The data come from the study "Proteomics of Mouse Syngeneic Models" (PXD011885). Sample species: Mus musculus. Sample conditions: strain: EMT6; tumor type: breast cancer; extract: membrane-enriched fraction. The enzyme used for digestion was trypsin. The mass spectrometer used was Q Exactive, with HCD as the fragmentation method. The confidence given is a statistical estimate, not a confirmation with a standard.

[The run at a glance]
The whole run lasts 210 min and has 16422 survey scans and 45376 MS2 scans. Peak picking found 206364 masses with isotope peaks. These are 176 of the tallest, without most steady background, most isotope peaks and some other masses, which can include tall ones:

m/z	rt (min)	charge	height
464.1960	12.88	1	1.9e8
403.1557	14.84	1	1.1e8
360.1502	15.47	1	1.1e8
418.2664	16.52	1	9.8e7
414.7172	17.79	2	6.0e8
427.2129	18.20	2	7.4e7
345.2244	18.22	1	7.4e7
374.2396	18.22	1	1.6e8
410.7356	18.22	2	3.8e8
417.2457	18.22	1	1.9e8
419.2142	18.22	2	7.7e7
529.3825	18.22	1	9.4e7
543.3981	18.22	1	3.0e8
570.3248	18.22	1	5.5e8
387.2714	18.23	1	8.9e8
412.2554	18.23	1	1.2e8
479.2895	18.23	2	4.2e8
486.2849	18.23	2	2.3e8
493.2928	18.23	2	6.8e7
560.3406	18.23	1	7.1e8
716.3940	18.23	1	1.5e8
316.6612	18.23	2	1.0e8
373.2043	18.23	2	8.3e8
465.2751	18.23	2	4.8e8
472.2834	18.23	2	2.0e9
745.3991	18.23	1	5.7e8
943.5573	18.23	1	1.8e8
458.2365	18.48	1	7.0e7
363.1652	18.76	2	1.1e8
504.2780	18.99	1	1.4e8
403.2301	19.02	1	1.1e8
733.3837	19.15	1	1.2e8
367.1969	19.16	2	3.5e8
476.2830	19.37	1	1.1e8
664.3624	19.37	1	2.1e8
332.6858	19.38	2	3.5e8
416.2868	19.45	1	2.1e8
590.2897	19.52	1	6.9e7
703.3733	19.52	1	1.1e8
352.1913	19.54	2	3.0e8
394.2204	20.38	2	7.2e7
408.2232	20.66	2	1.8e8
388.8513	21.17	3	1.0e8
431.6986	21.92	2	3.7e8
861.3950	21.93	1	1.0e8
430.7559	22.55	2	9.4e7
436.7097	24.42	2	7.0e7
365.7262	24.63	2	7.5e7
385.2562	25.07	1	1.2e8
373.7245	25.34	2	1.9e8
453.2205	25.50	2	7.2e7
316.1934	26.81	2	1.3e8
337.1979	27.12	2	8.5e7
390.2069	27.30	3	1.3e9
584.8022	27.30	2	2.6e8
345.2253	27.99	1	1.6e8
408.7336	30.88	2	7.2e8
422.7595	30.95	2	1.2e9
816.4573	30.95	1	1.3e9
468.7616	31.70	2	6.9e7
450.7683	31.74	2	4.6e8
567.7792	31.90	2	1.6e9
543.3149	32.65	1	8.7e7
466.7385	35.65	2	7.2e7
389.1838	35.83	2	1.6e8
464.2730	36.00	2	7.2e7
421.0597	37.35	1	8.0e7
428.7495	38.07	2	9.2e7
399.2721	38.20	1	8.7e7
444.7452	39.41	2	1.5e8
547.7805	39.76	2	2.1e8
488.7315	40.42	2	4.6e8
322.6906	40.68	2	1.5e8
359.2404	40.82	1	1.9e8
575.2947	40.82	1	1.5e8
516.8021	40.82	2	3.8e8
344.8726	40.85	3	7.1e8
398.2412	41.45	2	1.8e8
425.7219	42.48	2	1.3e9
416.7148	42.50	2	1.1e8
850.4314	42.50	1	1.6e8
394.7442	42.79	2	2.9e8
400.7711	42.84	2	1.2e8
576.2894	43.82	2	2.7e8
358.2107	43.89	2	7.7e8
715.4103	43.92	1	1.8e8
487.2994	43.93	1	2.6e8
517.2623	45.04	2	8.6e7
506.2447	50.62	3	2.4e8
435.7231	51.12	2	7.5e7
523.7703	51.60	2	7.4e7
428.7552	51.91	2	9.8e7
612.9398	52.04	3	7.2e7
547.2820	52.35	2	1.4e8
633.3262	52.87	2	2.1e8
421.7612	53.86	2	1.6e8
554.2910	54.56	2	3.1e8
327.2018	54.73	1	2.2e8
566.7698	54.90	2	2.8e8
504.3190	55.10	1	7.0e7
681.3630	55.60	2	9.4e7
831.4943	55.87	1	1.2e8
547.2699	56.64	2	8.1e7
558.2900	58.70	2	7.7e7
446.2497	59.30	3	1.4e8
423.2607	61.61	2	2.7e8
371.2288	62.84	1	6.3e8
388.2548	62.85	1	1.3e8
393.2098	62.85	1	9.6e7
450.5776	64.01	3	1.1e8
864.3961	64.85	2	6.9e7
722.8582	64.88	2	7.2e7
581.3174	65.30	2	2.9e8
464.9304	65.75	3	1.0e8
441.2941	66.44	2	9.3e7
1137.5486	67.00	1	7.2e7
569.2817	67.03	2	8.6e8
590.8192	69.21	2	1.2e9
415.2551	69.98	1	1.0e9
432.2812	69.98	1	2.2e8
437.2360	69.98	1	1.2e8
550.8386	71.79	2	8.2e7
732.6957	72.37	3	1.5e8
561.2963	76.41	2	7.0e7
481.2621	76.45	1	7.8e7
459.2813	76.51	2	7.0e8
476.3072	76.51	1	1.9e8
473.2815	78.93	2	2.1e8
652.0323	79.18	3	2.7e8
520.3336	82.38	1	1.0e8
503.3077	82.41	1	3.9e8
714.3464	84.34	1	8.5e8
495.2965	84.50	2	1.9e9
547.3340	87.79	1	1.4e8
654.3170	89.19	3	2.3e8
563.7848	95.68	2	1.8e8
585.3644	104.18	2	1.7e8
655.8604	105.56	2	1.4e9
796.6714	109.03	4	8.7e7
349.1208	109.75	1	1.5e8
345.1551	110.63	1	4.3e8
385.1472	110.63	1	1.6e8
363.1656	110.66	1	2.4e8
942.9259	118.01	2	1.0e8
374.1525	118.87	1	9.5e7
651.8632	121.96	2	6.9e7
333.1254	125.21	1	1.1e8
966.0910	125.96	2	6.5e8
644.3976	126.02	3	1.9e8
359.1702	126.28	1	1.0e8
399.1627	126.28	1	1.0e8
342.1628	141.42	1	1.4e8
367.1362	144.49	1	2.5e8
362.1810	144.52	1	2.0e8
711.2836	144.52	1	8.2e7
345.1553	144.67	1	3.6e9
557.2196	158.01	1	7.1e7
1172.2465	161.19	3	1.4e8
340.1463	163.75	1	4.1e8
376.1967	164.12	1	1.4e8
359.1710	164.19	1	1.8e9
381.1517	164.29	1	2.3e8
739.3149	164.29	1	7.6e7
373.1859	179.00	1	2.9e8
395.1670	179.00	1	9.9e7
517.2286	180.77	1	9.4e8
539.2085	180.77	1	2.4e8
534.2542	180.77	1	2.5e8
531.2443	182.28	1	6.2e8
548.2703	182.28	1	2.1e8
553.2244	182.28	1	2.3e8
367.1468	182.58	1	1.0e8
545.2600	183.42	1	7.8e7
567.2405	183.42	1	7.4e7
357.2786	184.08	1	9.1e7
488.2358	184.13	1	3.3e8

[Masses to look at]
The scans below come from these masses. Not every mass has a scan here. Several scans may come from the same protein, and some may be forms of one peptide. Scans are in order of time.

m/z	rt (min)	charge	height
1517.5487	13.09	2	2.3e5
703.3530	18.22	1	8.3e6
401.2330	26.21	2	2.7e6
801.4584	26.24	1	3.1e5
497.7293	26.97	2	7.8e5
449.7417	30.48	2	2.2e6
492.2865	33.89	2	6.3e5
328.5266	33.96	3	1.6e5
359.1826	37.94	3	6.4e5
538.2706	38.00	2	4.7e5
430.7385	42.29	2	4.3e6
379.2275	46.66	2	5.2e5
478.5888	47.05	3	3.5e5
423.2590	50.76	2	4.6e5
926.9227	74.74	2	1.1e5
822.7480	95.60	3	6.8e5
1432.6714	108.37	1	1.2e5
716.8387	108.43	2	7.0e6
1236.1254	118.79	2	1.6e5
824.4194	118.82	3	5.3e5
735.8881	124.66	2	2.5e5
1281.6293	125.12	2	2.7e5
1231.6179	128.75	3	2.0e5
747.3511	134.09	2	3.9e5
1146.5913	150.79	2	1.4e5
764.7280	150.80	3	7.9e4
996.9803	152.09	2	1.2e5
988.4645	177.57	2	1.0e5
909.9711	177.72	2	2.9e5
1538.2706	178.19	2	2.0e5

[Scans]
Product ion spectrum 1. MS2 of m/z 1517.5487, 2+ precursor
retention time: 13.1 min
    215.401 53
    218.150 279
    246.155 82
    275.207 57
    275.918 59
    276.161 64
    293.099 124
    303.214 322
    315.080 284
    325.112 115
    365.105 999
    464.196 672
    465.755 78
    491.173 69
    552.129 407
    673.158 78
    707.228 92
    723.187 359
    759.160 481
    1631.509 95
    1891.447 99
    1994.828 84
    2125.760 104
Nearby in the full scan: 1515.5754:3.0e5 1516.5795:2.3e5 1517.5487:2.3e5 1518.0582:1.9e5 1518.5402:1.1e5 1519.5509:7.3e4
Peptide: unknown

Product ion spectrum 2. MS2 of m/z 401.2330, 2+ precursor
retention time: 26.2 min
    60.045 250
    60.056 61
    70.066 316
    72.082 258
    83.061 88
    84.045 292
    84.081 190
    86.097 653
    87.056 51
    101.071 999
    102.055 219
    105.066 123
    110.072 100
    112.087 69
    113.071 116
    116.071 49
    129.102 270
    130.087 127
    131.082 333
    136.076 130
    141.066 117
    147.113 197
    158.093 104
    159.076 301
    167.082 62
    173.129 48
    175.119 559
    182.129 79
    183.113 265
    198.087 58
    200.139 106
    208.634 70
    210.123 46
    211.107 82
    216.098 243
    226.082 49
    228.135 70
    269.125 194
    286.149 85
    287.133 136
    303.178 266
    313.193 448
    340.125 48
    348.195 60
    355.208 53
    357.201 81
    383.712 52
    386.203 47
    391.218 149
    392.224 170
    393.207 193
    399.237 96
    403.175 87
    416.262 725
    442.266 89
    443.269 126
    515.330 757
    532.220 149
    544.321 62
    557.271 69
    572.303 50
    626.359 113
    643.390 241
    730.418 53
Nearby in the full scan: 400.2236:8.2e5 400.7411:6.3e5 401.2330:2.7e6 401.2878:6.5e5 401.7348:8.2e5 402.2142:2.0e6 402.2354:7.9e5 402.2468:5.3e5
Peptide: ASQVLQR - near certain, 99%
Protein: Solute carrier family 25 member 3 (Slc25a3, Q8VEM8)
Fragment annotation: 60.045 (imm(S)) | 72.082 (imm(V)) | 84.045 (imm(Q-NH3)) | 86.097 (imm(L/I)) | 101.071 (imm(Q)) | 112.087 (imm(R-NH3)) | 131.082 (a2) | 141.066 (b2-H2O) | 158.093 (y1-NH3) | 159.076 (b2) | 175.119 (y1) | 198.087 (internal SQ-H2O) | 200.139 (internal QV-CO) | 216.098 (internal SQ) | 228.135 (internal QV) | 269.125 (b3-H2O) | 286.149 (y2-NH3) | 287.133 (b3) | 303.178 (y2) | 357.201 (y6-NH3 2+) | 386.203 (b4) | 392.224 (precursor-H2O 2+) | 399.237 (y3-NH3) | 416.262 (y3) | 515.330 (y4) | 626.359 (y5-NH3) | 643.390 (y5) | 730.418 (y6)

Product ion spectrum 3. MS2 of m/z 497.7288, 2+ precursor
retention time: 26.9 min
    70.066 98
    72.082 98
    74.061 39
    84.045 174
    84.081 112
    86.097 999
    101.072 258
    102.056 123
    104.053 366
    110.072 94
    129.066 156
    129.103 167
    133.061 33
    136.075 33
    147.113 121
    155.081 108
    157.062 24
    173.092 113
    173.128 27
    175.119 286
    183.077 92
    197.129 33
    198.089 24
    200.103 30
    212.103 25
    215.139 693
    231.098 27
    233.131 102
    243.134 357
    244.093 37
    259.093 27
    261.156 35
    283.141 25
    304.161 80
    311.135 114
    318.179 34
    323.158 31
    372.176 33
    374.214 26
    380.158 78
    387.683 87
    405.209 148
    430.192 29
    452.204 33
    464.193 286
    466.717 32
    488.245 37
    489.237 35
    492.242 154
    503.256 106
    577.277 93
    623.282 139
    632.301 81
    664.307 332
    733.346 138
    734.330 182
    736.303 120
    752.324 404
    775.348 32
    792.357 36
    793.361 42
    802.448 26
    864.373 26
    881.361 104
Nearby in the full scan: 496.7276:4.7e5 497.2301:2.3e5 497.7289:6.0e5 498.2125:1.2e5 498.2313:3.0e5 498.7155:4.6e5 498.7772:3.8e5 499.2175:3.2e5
Peptide: LEEMSSGNK - near certain, 99%
Protein: CCAAT/enhancer-binding protein zeta (Cebpz, P53569)
Fragment annotation: 84.045 (imm(E-H2O)) | 84.081 (imm(K-NH3)) | 86.097 (imm(L/I)) | 102.056 (imm(E)) | 104.053 (imm(M)) | 129.103 (y1-H2O) | 147.113 (y1) | 215.139 (a2) | 231.098 (internal EE-CO) | 243.134 (b2) | 259.093 (internal EE) | 261.156 (y2) | 318.179 (y3) | 372.176 (b3) | 405.209 (y4) | 492.242 (y5) | 623.282 (y6) | 752.324 (y7) | 881.361 (y8)

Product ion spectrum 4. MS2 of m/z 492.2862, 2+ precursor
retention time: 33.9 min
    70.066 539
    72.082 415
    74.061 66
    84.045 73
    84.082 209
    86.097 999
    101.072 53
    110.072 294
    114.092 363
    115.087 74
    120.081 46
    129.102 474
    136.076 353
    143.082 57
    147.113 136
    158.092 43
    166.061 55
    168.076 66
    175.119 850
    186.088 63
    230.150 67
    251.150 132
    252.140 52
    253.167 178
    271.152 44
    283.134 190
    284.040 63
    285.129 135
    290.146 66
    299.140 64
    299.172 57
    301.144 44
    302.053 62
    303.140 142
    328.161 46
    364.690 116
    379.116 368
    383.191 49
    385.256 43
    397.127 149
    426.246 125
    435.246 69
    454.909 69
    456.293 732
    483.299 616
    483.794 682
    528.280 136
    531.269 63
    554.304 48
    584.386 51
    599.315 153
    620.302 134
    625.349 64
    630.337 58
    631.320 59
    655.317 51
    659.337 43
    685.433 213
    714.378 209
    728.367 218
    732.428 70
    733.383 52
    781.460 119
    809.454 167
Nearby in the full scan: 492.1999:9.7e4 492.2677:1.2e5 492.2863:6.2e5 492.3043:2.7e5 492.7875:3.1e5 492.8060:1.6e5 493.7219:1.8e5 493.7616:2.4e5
Peptide: LREEAPLR - near certain, 99%
Protein: LEM domain-containing protein 2 (Lemd2, Q6DVA0)
Fragment annotation: 70.066 (imm(P)) | 84.045 (imm(E-H2O)) | 86.097 (imm(L/I)) | 158.092 (y1-NH3) | 175.119 (y1) | 253.167 (b2-NH3) | 385.256 (y3) | 456.293 (y4) | 528.280 (b4) | 599.315 (b5) | 714.378 (y6) | 781.460 (a7) | 809.454 (b7)

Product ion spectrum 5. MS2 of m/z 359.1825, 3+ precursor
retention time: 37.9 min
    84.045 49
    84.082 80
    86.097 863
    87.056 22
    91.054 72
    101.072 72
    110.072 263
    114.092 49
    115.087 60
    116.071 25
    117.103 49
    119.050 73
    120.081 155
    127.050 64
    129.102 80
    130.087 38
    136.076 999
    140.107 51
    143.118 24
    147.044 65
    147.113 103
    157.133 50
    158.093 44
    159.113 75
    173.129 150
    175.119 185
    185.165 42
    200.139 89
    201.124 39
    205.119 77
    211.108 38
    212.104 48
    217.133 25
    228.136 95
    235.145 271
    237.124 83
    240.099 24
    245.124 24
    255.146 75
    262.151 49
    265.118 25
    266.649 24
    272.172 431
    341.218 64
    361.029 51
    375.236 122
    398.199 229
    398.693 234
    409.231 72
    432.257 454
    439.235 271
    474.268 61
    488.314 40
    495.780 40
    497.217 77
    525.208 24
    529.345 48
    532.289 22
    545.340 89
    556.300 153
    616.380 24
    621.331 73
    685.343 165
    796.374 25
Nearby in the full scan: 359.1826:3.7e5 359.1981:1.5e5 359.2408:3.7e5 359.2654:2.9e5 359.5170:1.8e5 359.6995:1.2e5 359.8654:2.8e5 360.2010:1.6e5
Peptide: YVQEFHPR - near certain, 99%
Protein: Protein SCO2 homolog, mitochondrial (Sco2, Q8VCL2)
Fragment annotation: 84.045 (imm(E-H2O)) | 101.072 (imm(Q)) | 110.072 (imm(H)) | 120.081 (imm(F)) | 136.076 (imm(Y)) | 158.093 (y1-NH3) | 175.119 (y1) | 200.139 (internal VQ-CO) | 205.119 (y3 2+) | 228.136 (internal VQ) | 235.145 (a2) | 255.146 (y2-NH3) | 272.172 (y2) | 398.199 (y6-H2O 2+) | 398.693 (y6-NH3 2+) | 409.231 (y3) | 556.300 (y4) | 685.343 (y5) | 796.374 (y6-NH3)

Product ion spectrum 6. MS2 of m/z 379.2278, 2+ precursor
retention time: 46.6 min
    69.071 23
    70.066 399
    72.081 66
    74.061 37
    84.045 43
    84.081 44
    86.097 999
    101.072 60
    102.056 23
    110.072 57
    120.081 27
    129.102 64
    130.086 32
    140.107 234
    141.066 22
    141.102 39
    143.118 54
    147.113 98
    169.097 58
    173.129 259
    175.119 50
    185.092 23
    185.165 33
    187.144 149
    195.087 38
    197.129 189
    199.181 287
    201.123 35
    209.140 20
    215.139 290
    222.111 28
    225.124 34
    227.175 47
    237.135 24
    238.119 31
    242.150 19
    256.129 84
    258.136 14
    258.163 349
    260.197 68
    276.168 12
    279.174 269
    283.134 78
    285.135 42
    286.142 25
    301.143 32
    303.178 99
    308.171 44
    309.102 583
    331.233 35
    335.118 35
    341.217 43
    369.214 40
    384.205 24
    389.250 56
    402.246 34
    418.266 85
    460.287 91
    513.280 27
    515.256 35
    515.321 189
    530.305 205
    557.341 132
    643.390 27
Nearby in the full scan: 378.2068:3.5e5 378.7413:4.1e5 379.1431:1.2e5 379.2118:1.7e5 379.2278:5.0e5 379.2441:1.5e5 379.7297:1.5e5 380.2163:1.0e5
Peptide: ELPSALK - toss-up, 40% / ELPSAIK - toss-up, 40%
These differ only by I and L, which have the same mass.
Protein: Annexin A2 (Anxa2, P07356) (or a close relative)
Fragment annotation (best match): 70.066 (imm(P)) | 84.045 (imm(E-H2O)) | 84.081 (imm(K-NH3)) | 86.097 (imm(L/I)) | 102.056 (a1) | 129.102 (y1-H2O) | 130.086 (y1-NH3) | 147.113 (y1) | 201.123 (y4-NH3 2+) | 215.139 (a2) | 225.124 (b2-H2O) | 238.119 (internal PSA-H2O) | 256.129 (internal PSA) | 258.163 (y5 2+) | 260.197 (y2) | 331.233 (y3) | 369.214 (internal LPSA) | 418.266 (y4) | 515.321 (y5)

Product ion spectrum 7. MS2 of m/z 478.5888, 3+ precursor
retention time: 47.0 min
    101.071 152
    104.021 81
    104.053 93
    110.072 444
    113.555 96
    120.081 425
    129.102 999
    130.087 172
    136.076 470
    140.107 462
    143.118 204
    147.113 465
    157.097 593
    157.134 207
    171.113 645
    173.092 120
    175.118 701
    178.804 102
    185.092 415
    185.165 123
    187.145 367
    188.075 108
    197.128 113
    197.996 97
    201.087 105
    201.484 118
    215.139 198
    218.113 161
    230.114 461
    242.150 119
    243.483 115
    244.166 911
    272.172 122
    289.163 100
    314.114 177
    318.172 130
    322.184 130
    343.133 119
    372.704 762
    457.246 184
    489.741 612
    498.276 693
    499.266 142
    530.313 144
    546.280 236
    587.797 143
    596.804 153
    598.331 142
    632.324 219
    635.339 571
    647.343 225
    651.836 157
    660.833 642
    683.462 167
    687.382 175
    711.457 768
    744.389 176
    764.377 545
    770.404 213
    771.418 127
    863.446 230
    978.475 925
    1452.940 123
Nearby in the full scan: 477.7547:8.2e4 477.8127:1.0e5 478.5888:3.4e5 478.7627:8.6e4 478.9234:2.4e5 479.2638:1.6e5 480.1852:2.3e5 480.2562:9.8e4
Peptide: LGATIDVEHSHVR - near certain, 99%
Protein: Ras-related GTP-binding protein A (Rraga, Q80X95)
Fragment annotation: 110.072 (imm(H)) | 143.118 (a2) | 171.113 (b2) | 175.118 (y1) | 230.114 (internal GAT) | 242.150 (b3) | 318.172 (y5 2+) | 489.741 (y8 2+) | 498.276 (y4) | 546.280 (y9 2+) | 587.797 (y10-H2O 2+) | 596.804 (y10 2+) | 632.324 (y11 2+) | 635.339 (y5) | 651.836 (y12-H2O 2+) | 660.833 (y12 2+) | 764.377 (y6) | 863.446 (y7) | 978.475 (y8)

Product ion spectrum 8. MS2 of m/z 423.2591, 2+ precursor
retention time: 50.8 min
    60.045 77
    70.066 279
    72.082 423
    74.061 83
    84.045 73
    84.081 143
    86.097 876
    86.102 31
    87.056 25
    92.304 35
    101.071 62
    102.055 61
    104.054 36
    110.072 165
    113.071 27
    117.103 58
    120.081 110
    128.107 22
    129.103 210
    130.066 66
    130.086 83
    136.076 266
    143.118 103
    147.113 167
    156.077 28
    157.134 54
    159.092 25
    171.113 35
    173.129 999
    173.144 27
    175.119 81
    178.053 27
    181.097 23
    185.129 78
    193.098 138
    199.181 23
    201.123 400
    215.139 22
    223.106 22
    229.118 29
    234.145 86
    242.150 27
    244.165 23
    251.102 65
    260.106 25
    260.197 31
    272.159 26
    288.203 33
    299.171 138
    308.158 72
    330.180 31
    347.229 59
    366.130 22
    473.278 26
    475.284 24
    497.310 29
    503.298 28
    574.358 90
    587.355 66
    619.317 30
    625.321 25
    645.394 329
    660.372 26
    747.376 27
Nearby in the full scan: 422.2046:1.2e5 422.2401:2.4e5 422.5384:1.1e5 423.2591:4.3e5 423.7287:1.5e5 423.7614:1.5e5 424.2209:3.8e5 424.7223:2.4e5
Peptide: SLAVQLSK - near certain, 99%
Protein: ATPase GET3 (Get3, O54984)
Fragment annotation: 60.045 (a1) | 72.082 (imm(V)) | 84.045 (imm(Q-NH3)) | 84.081 (imm(K-NH3)) | 86.097 (imm(L/I)) | 101.071 (imm(Q)) | 129.103 (y1-H2O) | 130.086 (y1-NH3) | 143.118 (internal AV-CO) | 147.113 (y1) | 157.134 (internal LA-CO) | 171.113 (internal AV) | 173.129 (a2) | 185.129 (internal LA) | 201.123 (b2) | 234.145 (y2) | 242.150 (internal QL) | 244.165 (a3) | 272.159 (b3) | 299.171 (internal AVQ) | 347.229 (y3) | 475.284 (y4) | 574.358 (y5) | 645.394 (y6)

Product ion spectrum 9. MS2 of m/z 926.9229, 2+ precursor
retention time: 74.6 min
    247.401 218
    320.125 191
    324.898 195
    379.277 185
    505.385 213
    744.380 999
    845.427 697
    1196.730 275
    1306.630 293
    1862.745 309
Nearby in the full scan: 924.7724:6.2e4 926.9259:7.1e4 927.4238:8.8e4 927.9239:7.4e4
Peptide: GMVDGSTC(+57.02)TVTPNPNFR - toss-up, 60%
Protein: Midasin (Mdn1, A2ANY6), if the peptide is right
Fragment annotation: 744.380 (y6) | 845.427 (y7) | 1306.630 (y11)

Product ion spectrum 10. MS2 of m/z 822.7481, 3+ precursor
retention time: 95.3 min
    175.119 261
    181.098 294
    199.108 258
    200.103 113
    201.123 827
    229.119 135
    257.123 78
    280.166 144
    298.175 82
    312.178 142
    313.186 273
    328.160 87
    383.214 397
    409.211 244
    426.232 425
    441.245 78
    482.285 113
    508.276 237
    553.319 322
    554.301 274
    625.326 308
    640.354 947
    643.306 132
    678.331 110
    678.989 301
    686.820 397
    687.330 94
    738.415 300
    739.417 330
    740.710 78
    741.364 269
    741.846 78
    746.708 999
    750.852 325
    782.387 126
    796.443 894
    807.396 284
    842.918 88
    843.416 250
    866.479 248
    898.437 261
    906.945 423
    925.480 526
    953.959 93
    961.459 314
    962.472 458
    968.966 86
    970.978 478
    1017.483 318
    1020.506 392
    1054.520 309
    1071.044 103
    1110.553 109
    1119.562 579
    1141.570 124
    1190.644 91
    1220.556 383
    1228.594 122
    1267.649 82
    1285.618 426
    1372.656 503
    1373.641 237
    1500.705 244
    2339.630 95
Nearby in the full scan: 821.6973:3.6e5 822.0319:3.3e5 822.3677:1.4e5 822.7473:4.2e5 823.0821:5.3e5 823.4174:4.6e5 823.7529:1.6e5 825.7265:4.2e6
Peptide: DLPTVQQALQSGSSEEGVSAVAHR - near certain, 99%
Protein: V-type proton ATPase subunit a (Tcirg1, Q91W06)
Fragment annotation: 175.119 (y1) | 181.098 (internal PT-H2O) | 199.108 (internal PT) | 200.103 (internal QA) | 201.123 (a2) | 229.119 (b2) | 257.123 (internal QQ) | 298.175 (a3) | 312.178 (y2) | 313.186 (internal QAL) | 328.160 (internal QQA) | 383.214 (y3) | 409.211 (b4-H2O) | 426.232 (internal PTVQ) | 441.245 (internal QQAL) | 482.285 (y4) | 508.276 (b5-H2O) | 553.319 (y5) | 640.354 (y6) | 643.306 (y13 2+) | 686.820 (y14 2+) | 739.417 (y7) | 741.846 (y15-H2O 2+) | 746.708 (y22 3+) | 750.852 (y15 2+) | 796.443 (y8) | 807.396 (y16 2+) | 842.918 (y17 2+) | 898.437 (y18-NH3 2+) | 906.945 (y18 2+) | 925.480 (y9) | 962.472 (y19-NH3 2+) | 970.978 (y19 2+) | 1020.506 (y20 2+) | 1054.520 (y10) | 1071.044 (y21 2+) | 1110.553 (y22-H2O 2+) | 1119.562 (y22 2+) | 1141.570 (y11) | 1228.594 (y12) | 1285.618 (y13) | 1372.656 (y14) | 1500.705 (y15)

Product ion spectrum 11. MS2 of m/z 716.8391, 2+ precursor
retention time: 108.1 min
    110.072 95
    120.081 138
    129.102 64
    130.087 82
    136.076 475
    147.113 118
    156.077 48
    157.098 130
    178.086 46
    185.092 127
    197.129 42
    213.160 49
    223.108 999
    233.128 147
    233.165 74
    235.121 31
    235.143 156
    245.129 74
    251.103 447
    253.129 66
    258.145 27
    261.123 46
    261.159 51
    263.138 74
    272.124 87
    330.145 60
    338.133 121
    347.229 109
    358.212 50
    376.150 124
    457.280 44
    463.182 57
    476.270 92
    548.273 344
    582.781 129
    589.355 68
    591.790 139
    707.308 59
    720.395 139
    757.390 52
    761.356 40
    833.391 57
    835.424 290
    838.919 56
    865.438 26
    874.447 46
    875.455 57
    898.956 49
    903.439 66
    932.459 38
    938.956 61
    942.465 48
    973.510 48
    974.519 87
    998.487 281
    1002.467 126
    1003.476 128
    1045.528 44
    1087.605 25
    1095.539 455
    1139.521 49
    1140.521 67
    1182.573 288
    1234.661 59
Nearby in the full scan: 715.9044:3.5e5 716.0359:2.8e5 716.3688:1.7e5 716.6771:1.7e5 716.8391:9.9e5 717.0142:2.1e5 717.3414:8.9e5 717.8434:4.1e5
Peptide: SYSPYDMLESIK - near certain, 99%
Protein: Annexin A2 (Anxa2, P07356)
Fragment annotation: 129.102 (y1-H2O) | 130.087 (y1-NH3) | 136.076 (imm(Y)) | 147.113 (y1) | 157.098 (internal SP-CO) | 185.092 (internal SP) | 223.108 (a2) | 233.128 (internal PY-CO) | 251.103 (b2) | 261.123 (internal PY) | 338.133 (b3) | 347.229 (y3) | 376.150 (internal PYD) | 463.182 (internal SPYD) | 476.270 (y4) | 548.273 (y9 2+) | 582.781 (y10-H2O 2+) | 589.355 (y5) | 591.790 (y10 2+) | 720.395 (y6) | 835.424 (y7) | 998.487 (y8) | 1095.539 (y9) | 1182.573 (y10)

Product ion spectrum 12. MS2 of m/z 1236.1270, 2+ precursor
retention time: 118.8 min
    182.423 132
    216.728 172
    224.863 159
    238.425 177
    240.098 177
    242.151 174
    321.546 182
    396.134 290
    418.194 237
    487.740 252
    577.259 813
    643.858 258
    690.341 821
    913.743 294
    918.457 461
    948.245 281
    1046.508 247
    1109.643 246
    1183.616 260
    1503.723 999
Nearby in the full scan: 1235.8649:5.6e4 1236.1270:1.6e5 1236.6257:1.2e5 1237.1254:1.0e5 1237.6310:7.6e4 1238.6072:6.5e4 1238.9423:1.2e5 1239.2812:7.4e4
Peptide: TLQQLQQQSQELQEVLGETDR - very likely, 90%
Protein: V-type proton ATPase subunit a (Tcirg1, Q91W06)
Fragment annotation: 242.151 (internal LQ) | 577.259 (y5) | 690.341 (y6) | 918.457 (y8) | 1046.508 (y9) | 1183.616 (b10) | 1503.723 (y13)

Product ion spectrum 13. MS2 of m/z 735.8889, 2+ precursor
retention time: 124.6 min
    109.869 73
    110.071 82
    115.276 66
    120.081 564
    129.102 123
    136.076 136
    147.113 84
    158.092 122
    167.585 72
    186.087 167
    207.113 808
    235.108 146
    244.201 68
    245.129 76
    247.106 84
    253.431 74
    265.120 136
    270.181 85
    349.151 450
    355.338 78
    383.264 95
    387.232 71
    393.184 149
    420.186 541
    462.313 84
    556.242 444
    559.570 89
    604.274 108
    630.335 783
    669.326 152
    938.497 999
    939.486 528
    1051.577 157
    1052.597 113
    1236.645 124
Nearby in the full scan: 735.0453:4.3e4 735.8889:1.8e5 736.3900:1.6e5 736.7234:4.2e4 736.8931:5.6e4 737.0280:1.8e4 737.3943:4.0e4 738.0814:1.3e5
Peptide: SFNAIGVLIYMDK - near certain, 99%
Protein: Transferrin receptor protein 1 (Tfrc, Q62351)
Fragment annotation: 120.081 (imm(F)) | 129.102 (y1-H2O) | 136.076 (imm(Y)) | 147.113 (y1) | 158.092 (internal NA-CO) | 186.087 (internal NA) | 207.113 (a2) | 235.108 (b2) | 270.181 (internal IGV) | 349.151 (b3) | 383.264 (internal IGVL) | 393.184 (y3) | 420.186 (b4) | 556.242 (y4) | 669.326 (y5) | 938.497 (y8) | 1051.577 (y9) | 1236.645 (y11)

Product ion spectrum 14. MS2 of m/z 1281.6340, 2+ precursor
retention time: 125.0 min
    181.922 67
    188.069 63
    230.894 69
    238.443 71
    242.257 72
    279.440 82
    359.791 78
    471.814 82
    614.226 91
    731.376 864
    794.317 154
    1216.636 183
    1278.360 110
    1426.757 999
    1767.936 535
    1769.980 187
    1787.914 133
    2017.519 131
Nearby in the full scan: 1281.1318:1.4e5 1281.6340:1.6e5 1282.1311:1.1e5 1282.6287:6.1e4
Peptide: LLC(+57.02)MC(+57.02)PVDFHGIFQLDERRR - toss-up, 60% / VYC(+57.02)ENQPMLPIGLSDIPGEAMVK via the M+1 peak - long shot, 15%
More than one peptide fits the precursor and some of the fragments.
Protein: Phosphatidylinositol 4-kinase alpha (Pi4ka, E9Q3L2), if the peptide is right
Fragment annotation (best match): 731.376 (y5) | 1426.757 (y11) | 1787.914 (y14)

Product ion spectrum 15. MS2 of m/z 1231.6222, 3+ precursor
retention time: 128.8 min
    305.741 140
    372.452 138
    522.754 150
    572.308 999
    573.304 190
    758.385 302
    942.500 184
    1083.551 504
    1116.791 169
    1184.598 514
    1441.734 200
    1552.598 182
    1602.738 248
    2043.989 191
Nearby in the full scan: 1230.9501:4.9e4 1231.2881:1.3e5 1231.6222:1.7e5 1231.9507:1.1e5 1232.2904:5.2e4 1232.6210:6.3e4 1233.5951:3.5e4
Peptide: SPIMQGNTEQHQLALISQLC(+57.02)GSITPEVWPNVDK via the M+2 peak - toss-up, 55%
Protein: Cyclin-dependent kinase 9 (Cdk9, Q99J95), if the peptide is right
Fragment annotation: 572.308 (y5) | 758.385 (y6) | 1083.551 (y9) | 1184.598 (y10) | 1441.734 (y13)

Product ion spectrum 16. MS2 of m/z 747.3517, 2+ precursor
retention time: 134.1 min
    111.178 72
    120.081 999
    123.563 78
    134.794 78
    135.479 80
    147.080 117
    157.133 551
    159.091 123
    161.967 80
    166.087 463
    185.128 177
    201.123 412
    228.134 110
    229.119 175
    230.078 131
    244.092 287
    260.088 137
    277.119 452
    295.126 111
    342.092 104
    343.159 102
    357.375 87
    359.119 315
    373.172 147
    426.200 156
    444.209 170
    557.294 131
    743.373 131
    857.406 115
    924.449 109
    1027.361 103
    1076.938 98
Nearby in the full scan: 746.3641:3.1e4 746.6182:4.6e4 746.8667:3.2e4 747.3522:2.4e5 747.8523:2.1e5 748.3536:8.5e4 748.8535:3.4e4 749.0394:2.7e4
Peptide: ALSGDIWNIDNEF - near certain, 99%
Protein: Transferrin receptor protein 1 (Tfrc, Q62351)
Fragment annotation: 120.081 (imm(F)) | 157.133 (a2) | 159.091 (imm(W)) | 166.087 (y1) | 185.128 (b2) | 201.123 (internal LS) | 228.134 (internal NI) | 229.119 (internal DI) | 230.078 (internal DN) | 244.092 (internal NE) | 260.088 (internal SGD) | 277.119 (y2-H2O) | 295.126 (y2) | 343.159 (internal NID) | 359.119 (internal DNE) | 373.172 (internal LSGD) | 426.200 (b5-H2O) | 444.209 (b5) | 557.294 (b6) | 743.373 (b7) | 857.406 (b8)

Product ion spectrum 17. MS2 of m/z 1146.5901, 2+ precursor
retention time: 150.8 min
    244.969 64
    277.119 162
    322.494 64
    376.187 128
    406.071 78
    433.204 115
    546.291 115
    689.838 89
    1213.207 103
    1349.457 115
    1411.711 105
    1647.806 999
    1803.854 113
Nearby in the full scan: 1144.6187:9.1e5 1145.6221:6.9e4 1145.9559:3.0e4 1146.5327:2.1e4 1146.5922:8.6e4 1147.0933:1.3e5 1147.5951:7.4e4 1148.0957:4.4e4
Peptide: FEVLGVPFSLQLWDTAGQER - toss-up, 60%
Protein: Ras-related protein Rab-34 (Rab34, Q64008), if the peptide is right
Fragment annotation: 277.119 (b2) | 376.187 (b3) | 546.291 (b5) | 1647.806 (y14)

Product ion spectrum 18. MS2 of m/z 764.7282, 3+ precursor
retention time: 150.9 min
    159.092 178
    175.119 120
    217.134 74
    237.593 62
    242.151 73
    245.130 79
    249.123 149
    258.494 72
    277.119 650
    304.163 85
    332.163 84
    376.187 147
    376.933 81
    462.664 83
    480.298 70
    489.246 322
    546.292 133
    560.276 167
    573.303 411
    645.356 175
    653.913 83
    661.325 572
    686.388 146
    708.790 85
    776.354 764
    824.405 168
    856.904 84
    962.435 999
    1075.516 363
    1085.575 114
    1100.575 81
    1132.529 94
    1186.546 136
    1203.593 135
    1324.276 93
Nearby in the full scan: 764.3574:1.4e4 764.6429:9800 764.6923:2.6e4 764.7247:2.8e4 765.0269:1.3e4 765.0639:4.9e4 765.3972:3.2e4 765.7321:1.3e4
Peptide: FEVLGVPFSLQLWDTAGQER - near certain, 99%
Protein: Ras-related protein Rab-34 (Rab34, Q64008)
Fragment annotation: 159.092 (imm(W)) | 175.119 (y1) | 217.134 (internal PF-CO) | 242.151 (internal LQ) | 245.130 (internal PF) | 249.123 (a2) | 277.119 (b2) | 304.163 (y2) | 332.163 (internal PFS) | 376.187 (b3) | 489.246 (y4) | 546.292 (b5) | 560.276 (y5) | 573.303 (internal PFSLQ) | 645.356 (b6) | 661.325 (y6) | 686.388 (internal PFSLQL) | 776.354 (y7) | 824.405 (y14 2+) | 962.435 (y8) | 1075.516 (y9) | 1186.546 (y10-NH3)

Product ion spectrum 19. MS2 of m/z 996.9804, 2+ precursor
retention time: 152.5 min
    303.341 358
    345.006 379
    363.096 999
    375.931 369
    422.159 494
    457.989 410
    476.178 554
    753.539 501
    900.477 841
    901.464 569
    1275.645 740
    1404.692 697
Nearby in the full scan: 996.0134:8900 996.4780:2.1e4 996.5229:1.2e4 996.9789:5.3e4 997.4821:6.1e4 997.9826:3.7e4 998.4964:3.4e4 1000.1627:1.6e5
Peptide: C(+57.02)SDLLEDIFGPLEEEVK - very likely, 90%
Protein: Guanylate-binding protein 2 (Gbp2, Q9Z0E6)
Fragment annotation: 363.096 (b3) | 476.178 (b4) | 900.477 (y8) | 1275.645 (y11) | 1404.692 (y12)

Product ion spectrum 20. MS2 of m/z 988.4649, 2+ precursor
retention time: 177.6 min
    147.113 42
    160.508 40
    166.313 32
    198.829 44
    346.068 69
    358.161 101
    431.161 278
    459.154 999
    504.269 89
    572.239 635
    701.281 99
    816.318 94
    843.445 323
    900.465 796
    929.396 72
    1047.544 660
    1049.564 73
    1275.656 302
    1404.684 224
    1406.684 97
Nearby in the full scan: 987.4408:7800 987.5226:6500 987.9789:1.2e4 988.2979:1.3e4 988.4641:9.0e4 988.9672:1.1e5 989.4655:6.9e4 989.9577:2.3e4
Compared with scan 19, the neutral mass is about 17.03 Da lighter. The peaks in common include scan 19's y8, y11 and y12. Moved by the same mass: that scan's b3 to 346.068, b4 to 459.154.
Peptide: C(+39.99)SDLLEDIFGPLEEEVK - likely, 70%
Protein: Guanylate-binding protein 2 (Gbp2, Q9Z0E6), if the peptide is right
Fragment annotation: 147.113 (y1) | 346.068 (b3) | 358.161 (internal LED) | 431.161 (a4) | 459.154 (b4) | 504.269 (y4) | 572.239 (b5) | 701.281 (b6) | 816.318 (b7) | 843.445 (y7) | 900.465 (y8) | 929.396 (b8) | 1047.544 (y9) | 1275.656 (y11) | 1404.684 (y12)

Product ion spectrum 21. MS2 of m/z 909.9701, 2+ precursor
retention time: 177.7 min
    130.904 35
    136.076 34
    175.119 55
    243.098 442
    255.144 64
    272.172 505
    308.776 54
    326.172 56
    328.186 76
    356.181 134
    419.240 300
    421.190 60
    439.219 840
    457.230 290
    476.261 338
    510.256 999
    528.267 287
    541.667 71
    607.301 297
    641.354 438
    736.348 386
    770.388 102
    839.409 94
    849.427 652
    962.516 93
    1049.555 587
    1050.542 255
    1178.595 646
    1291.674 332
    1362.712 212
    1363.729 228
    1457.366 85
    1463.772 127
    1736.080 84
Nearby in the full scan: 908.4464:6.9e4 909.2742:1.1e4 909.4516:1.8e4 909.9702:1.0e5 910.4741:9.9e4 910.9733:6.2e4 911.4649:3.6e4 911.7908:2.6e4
Peptide: (+42.01)-AELTALESLIEMGFPR - near certain, 99%
Protein: UBX domain-containing protein 1 (Ubxn1, Q922Y1)
Fragment annotation: 175.119 (y1) | 243.098 (b2) | 255.144 (y2-NH3) | 272.172 (y2) | 328.186 (a3) | 356.181 (b3) | 419.240 (y3) | 439.219 (b4-H2O) | 457.230 (b4) | 476.261 (y4) | 510.256 (b5-H2O) | 528.267 (b5) | 607.301 (y5) | 641.354 (b6) | 736.348 (y6) | 770.388 (b7) | 839.409 (b8-H2O) | 849.427 (y7) | 962.516 (y8) | 1049.555 (y9) | 1178.595 (y10) | 1291.674 (y11) | 1362.712 (y12) | 1463.772 (y13)

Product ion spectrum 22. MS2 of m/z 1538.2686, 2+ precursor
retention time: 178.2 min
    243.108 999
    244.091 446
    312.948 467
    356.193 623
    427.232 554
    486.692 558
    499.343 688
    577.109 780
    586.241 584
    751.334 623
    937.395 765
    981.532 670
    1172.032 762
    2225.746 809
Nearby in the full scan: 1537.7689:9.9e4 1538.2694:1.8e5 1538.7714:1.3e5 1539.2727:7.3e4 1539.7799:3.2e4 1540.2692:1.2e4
Peptide: NQLALATWTIQGVANALSGDIWNIDNEF via the M+1 peak - toss-up, 55%
Protein: Transferrin receptor protein 1 (Tfrc, Q62351), if the peptide is right
Fragment annotation: 243.108 (b2) | 244.091 (internal NE) | 356.193 (b3) | 427.232 (b4) | 751.334 (y6) | 937.395 (y7) | 981.532 (b9-H2O)

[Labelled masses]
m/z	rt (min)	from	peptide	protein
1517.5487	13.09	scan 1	unlabelled	-
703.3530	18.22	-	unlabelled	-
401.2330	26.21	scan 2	ASQVLQR	Slc25a3
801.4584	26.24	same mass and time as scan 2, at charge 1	ASQVLQR	Slc25a3
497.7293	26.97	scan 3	LEEMSSGNK	Cebpz
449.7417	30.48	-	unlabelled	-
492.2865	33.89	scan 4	LREEAPLR	Lemd2
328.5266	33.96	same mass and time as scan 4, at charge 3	LREEAPLR	Lemd2
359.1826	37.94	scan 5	YVQEFHPR	Sco2
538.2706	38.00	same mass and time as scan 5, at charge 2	YVQEFHPR	Sco2
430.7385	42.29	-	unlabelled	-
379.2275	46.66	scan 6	ELPSALK (I or L uncertain)	Anxa2 (or a close relative)
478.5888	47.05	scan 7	LGATIDVEHSHVR	Rraga
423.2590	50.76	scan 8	SLAVQLSK	Get3
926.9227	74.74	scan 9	GMVDGSTC(+57.02)TVTPNPNFR (uncertain)	Mdn1, if the peptide is right
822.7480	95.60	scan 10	DLPTVQQALQSGSSEEGVSAVAHR	Tcirg1
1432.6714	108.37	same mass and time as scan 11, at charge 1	SYSPYDMLESIK	Anxa2
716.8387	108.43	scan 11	SYSPYDMLESIK	Anxa2
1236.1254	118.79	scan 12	TLQQLQQQSQELQEVLGETDR	Tcirg1
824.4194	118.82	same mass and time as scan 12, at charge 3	TLQQLQQQSQELQEVLGETDR	Tcirg1
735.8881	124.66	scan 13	SFNAIGVLIYMDK	Tfrc
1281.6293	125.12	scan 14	LLC(+57.02)MC(+57.02)PVDFHGIFQLDERRR (uncertain)	Pi4ka, if the peptide is right
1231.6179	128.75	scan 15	SPIMQGNTEQHQLALISQLC(+57.02)GSITPEVWPNVDK via the M+2 peak (uncertain)	Cdk9, if the peptide is right
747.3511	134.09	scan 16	ALSGDIWNIDNEF	Tfrc
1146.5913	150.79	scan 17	FEVLGVPFSLQLWDTAGQER (uncertain)	Rab34, if the peptide is right
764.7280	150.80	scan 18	FEVLGVPFSLQLWDTAGQER	Rab34
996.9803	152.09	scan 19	C(+57.02)SDLLEDIFGPLEEEVK	Gbp2
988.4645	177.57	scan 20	C(+39.99)SDLLEDIFGPLEEEVK (uncertain)	Gbp2, if the peptide is right
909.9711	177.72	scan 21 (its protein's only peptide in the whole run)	(+42.01)-AELTALESLIEMGFPR	Ubxn1 (rests on one peptide)
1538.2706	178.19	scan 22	NQLALATWTIQGVANALSGDIWNIDNEF via the M+1 peak (uncertain)	Tfrc, if the peptide is right

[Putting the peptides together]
- Scans 6 and 11: 2 peptides of Annexin A2 (Anxa2, P07356). These scans cover residues 82-88 and 234-245 of its 339 residues. 1 of the peptides could also come from a close relative.
- Scans 10 and 12: 2 peptides of V-type proton ATPase subunit a (Tcirg1, Q91W06). These scans cover residues 257-277 and 329-352 of its 834 residues.
- Scans 13 and 16: 2 peptides of Transferrin receptor protein 1 (Tfrc, Q62351). These scans cover residues 275-287 and 751-763 of its 763 residues. Scan 22 may belong here too.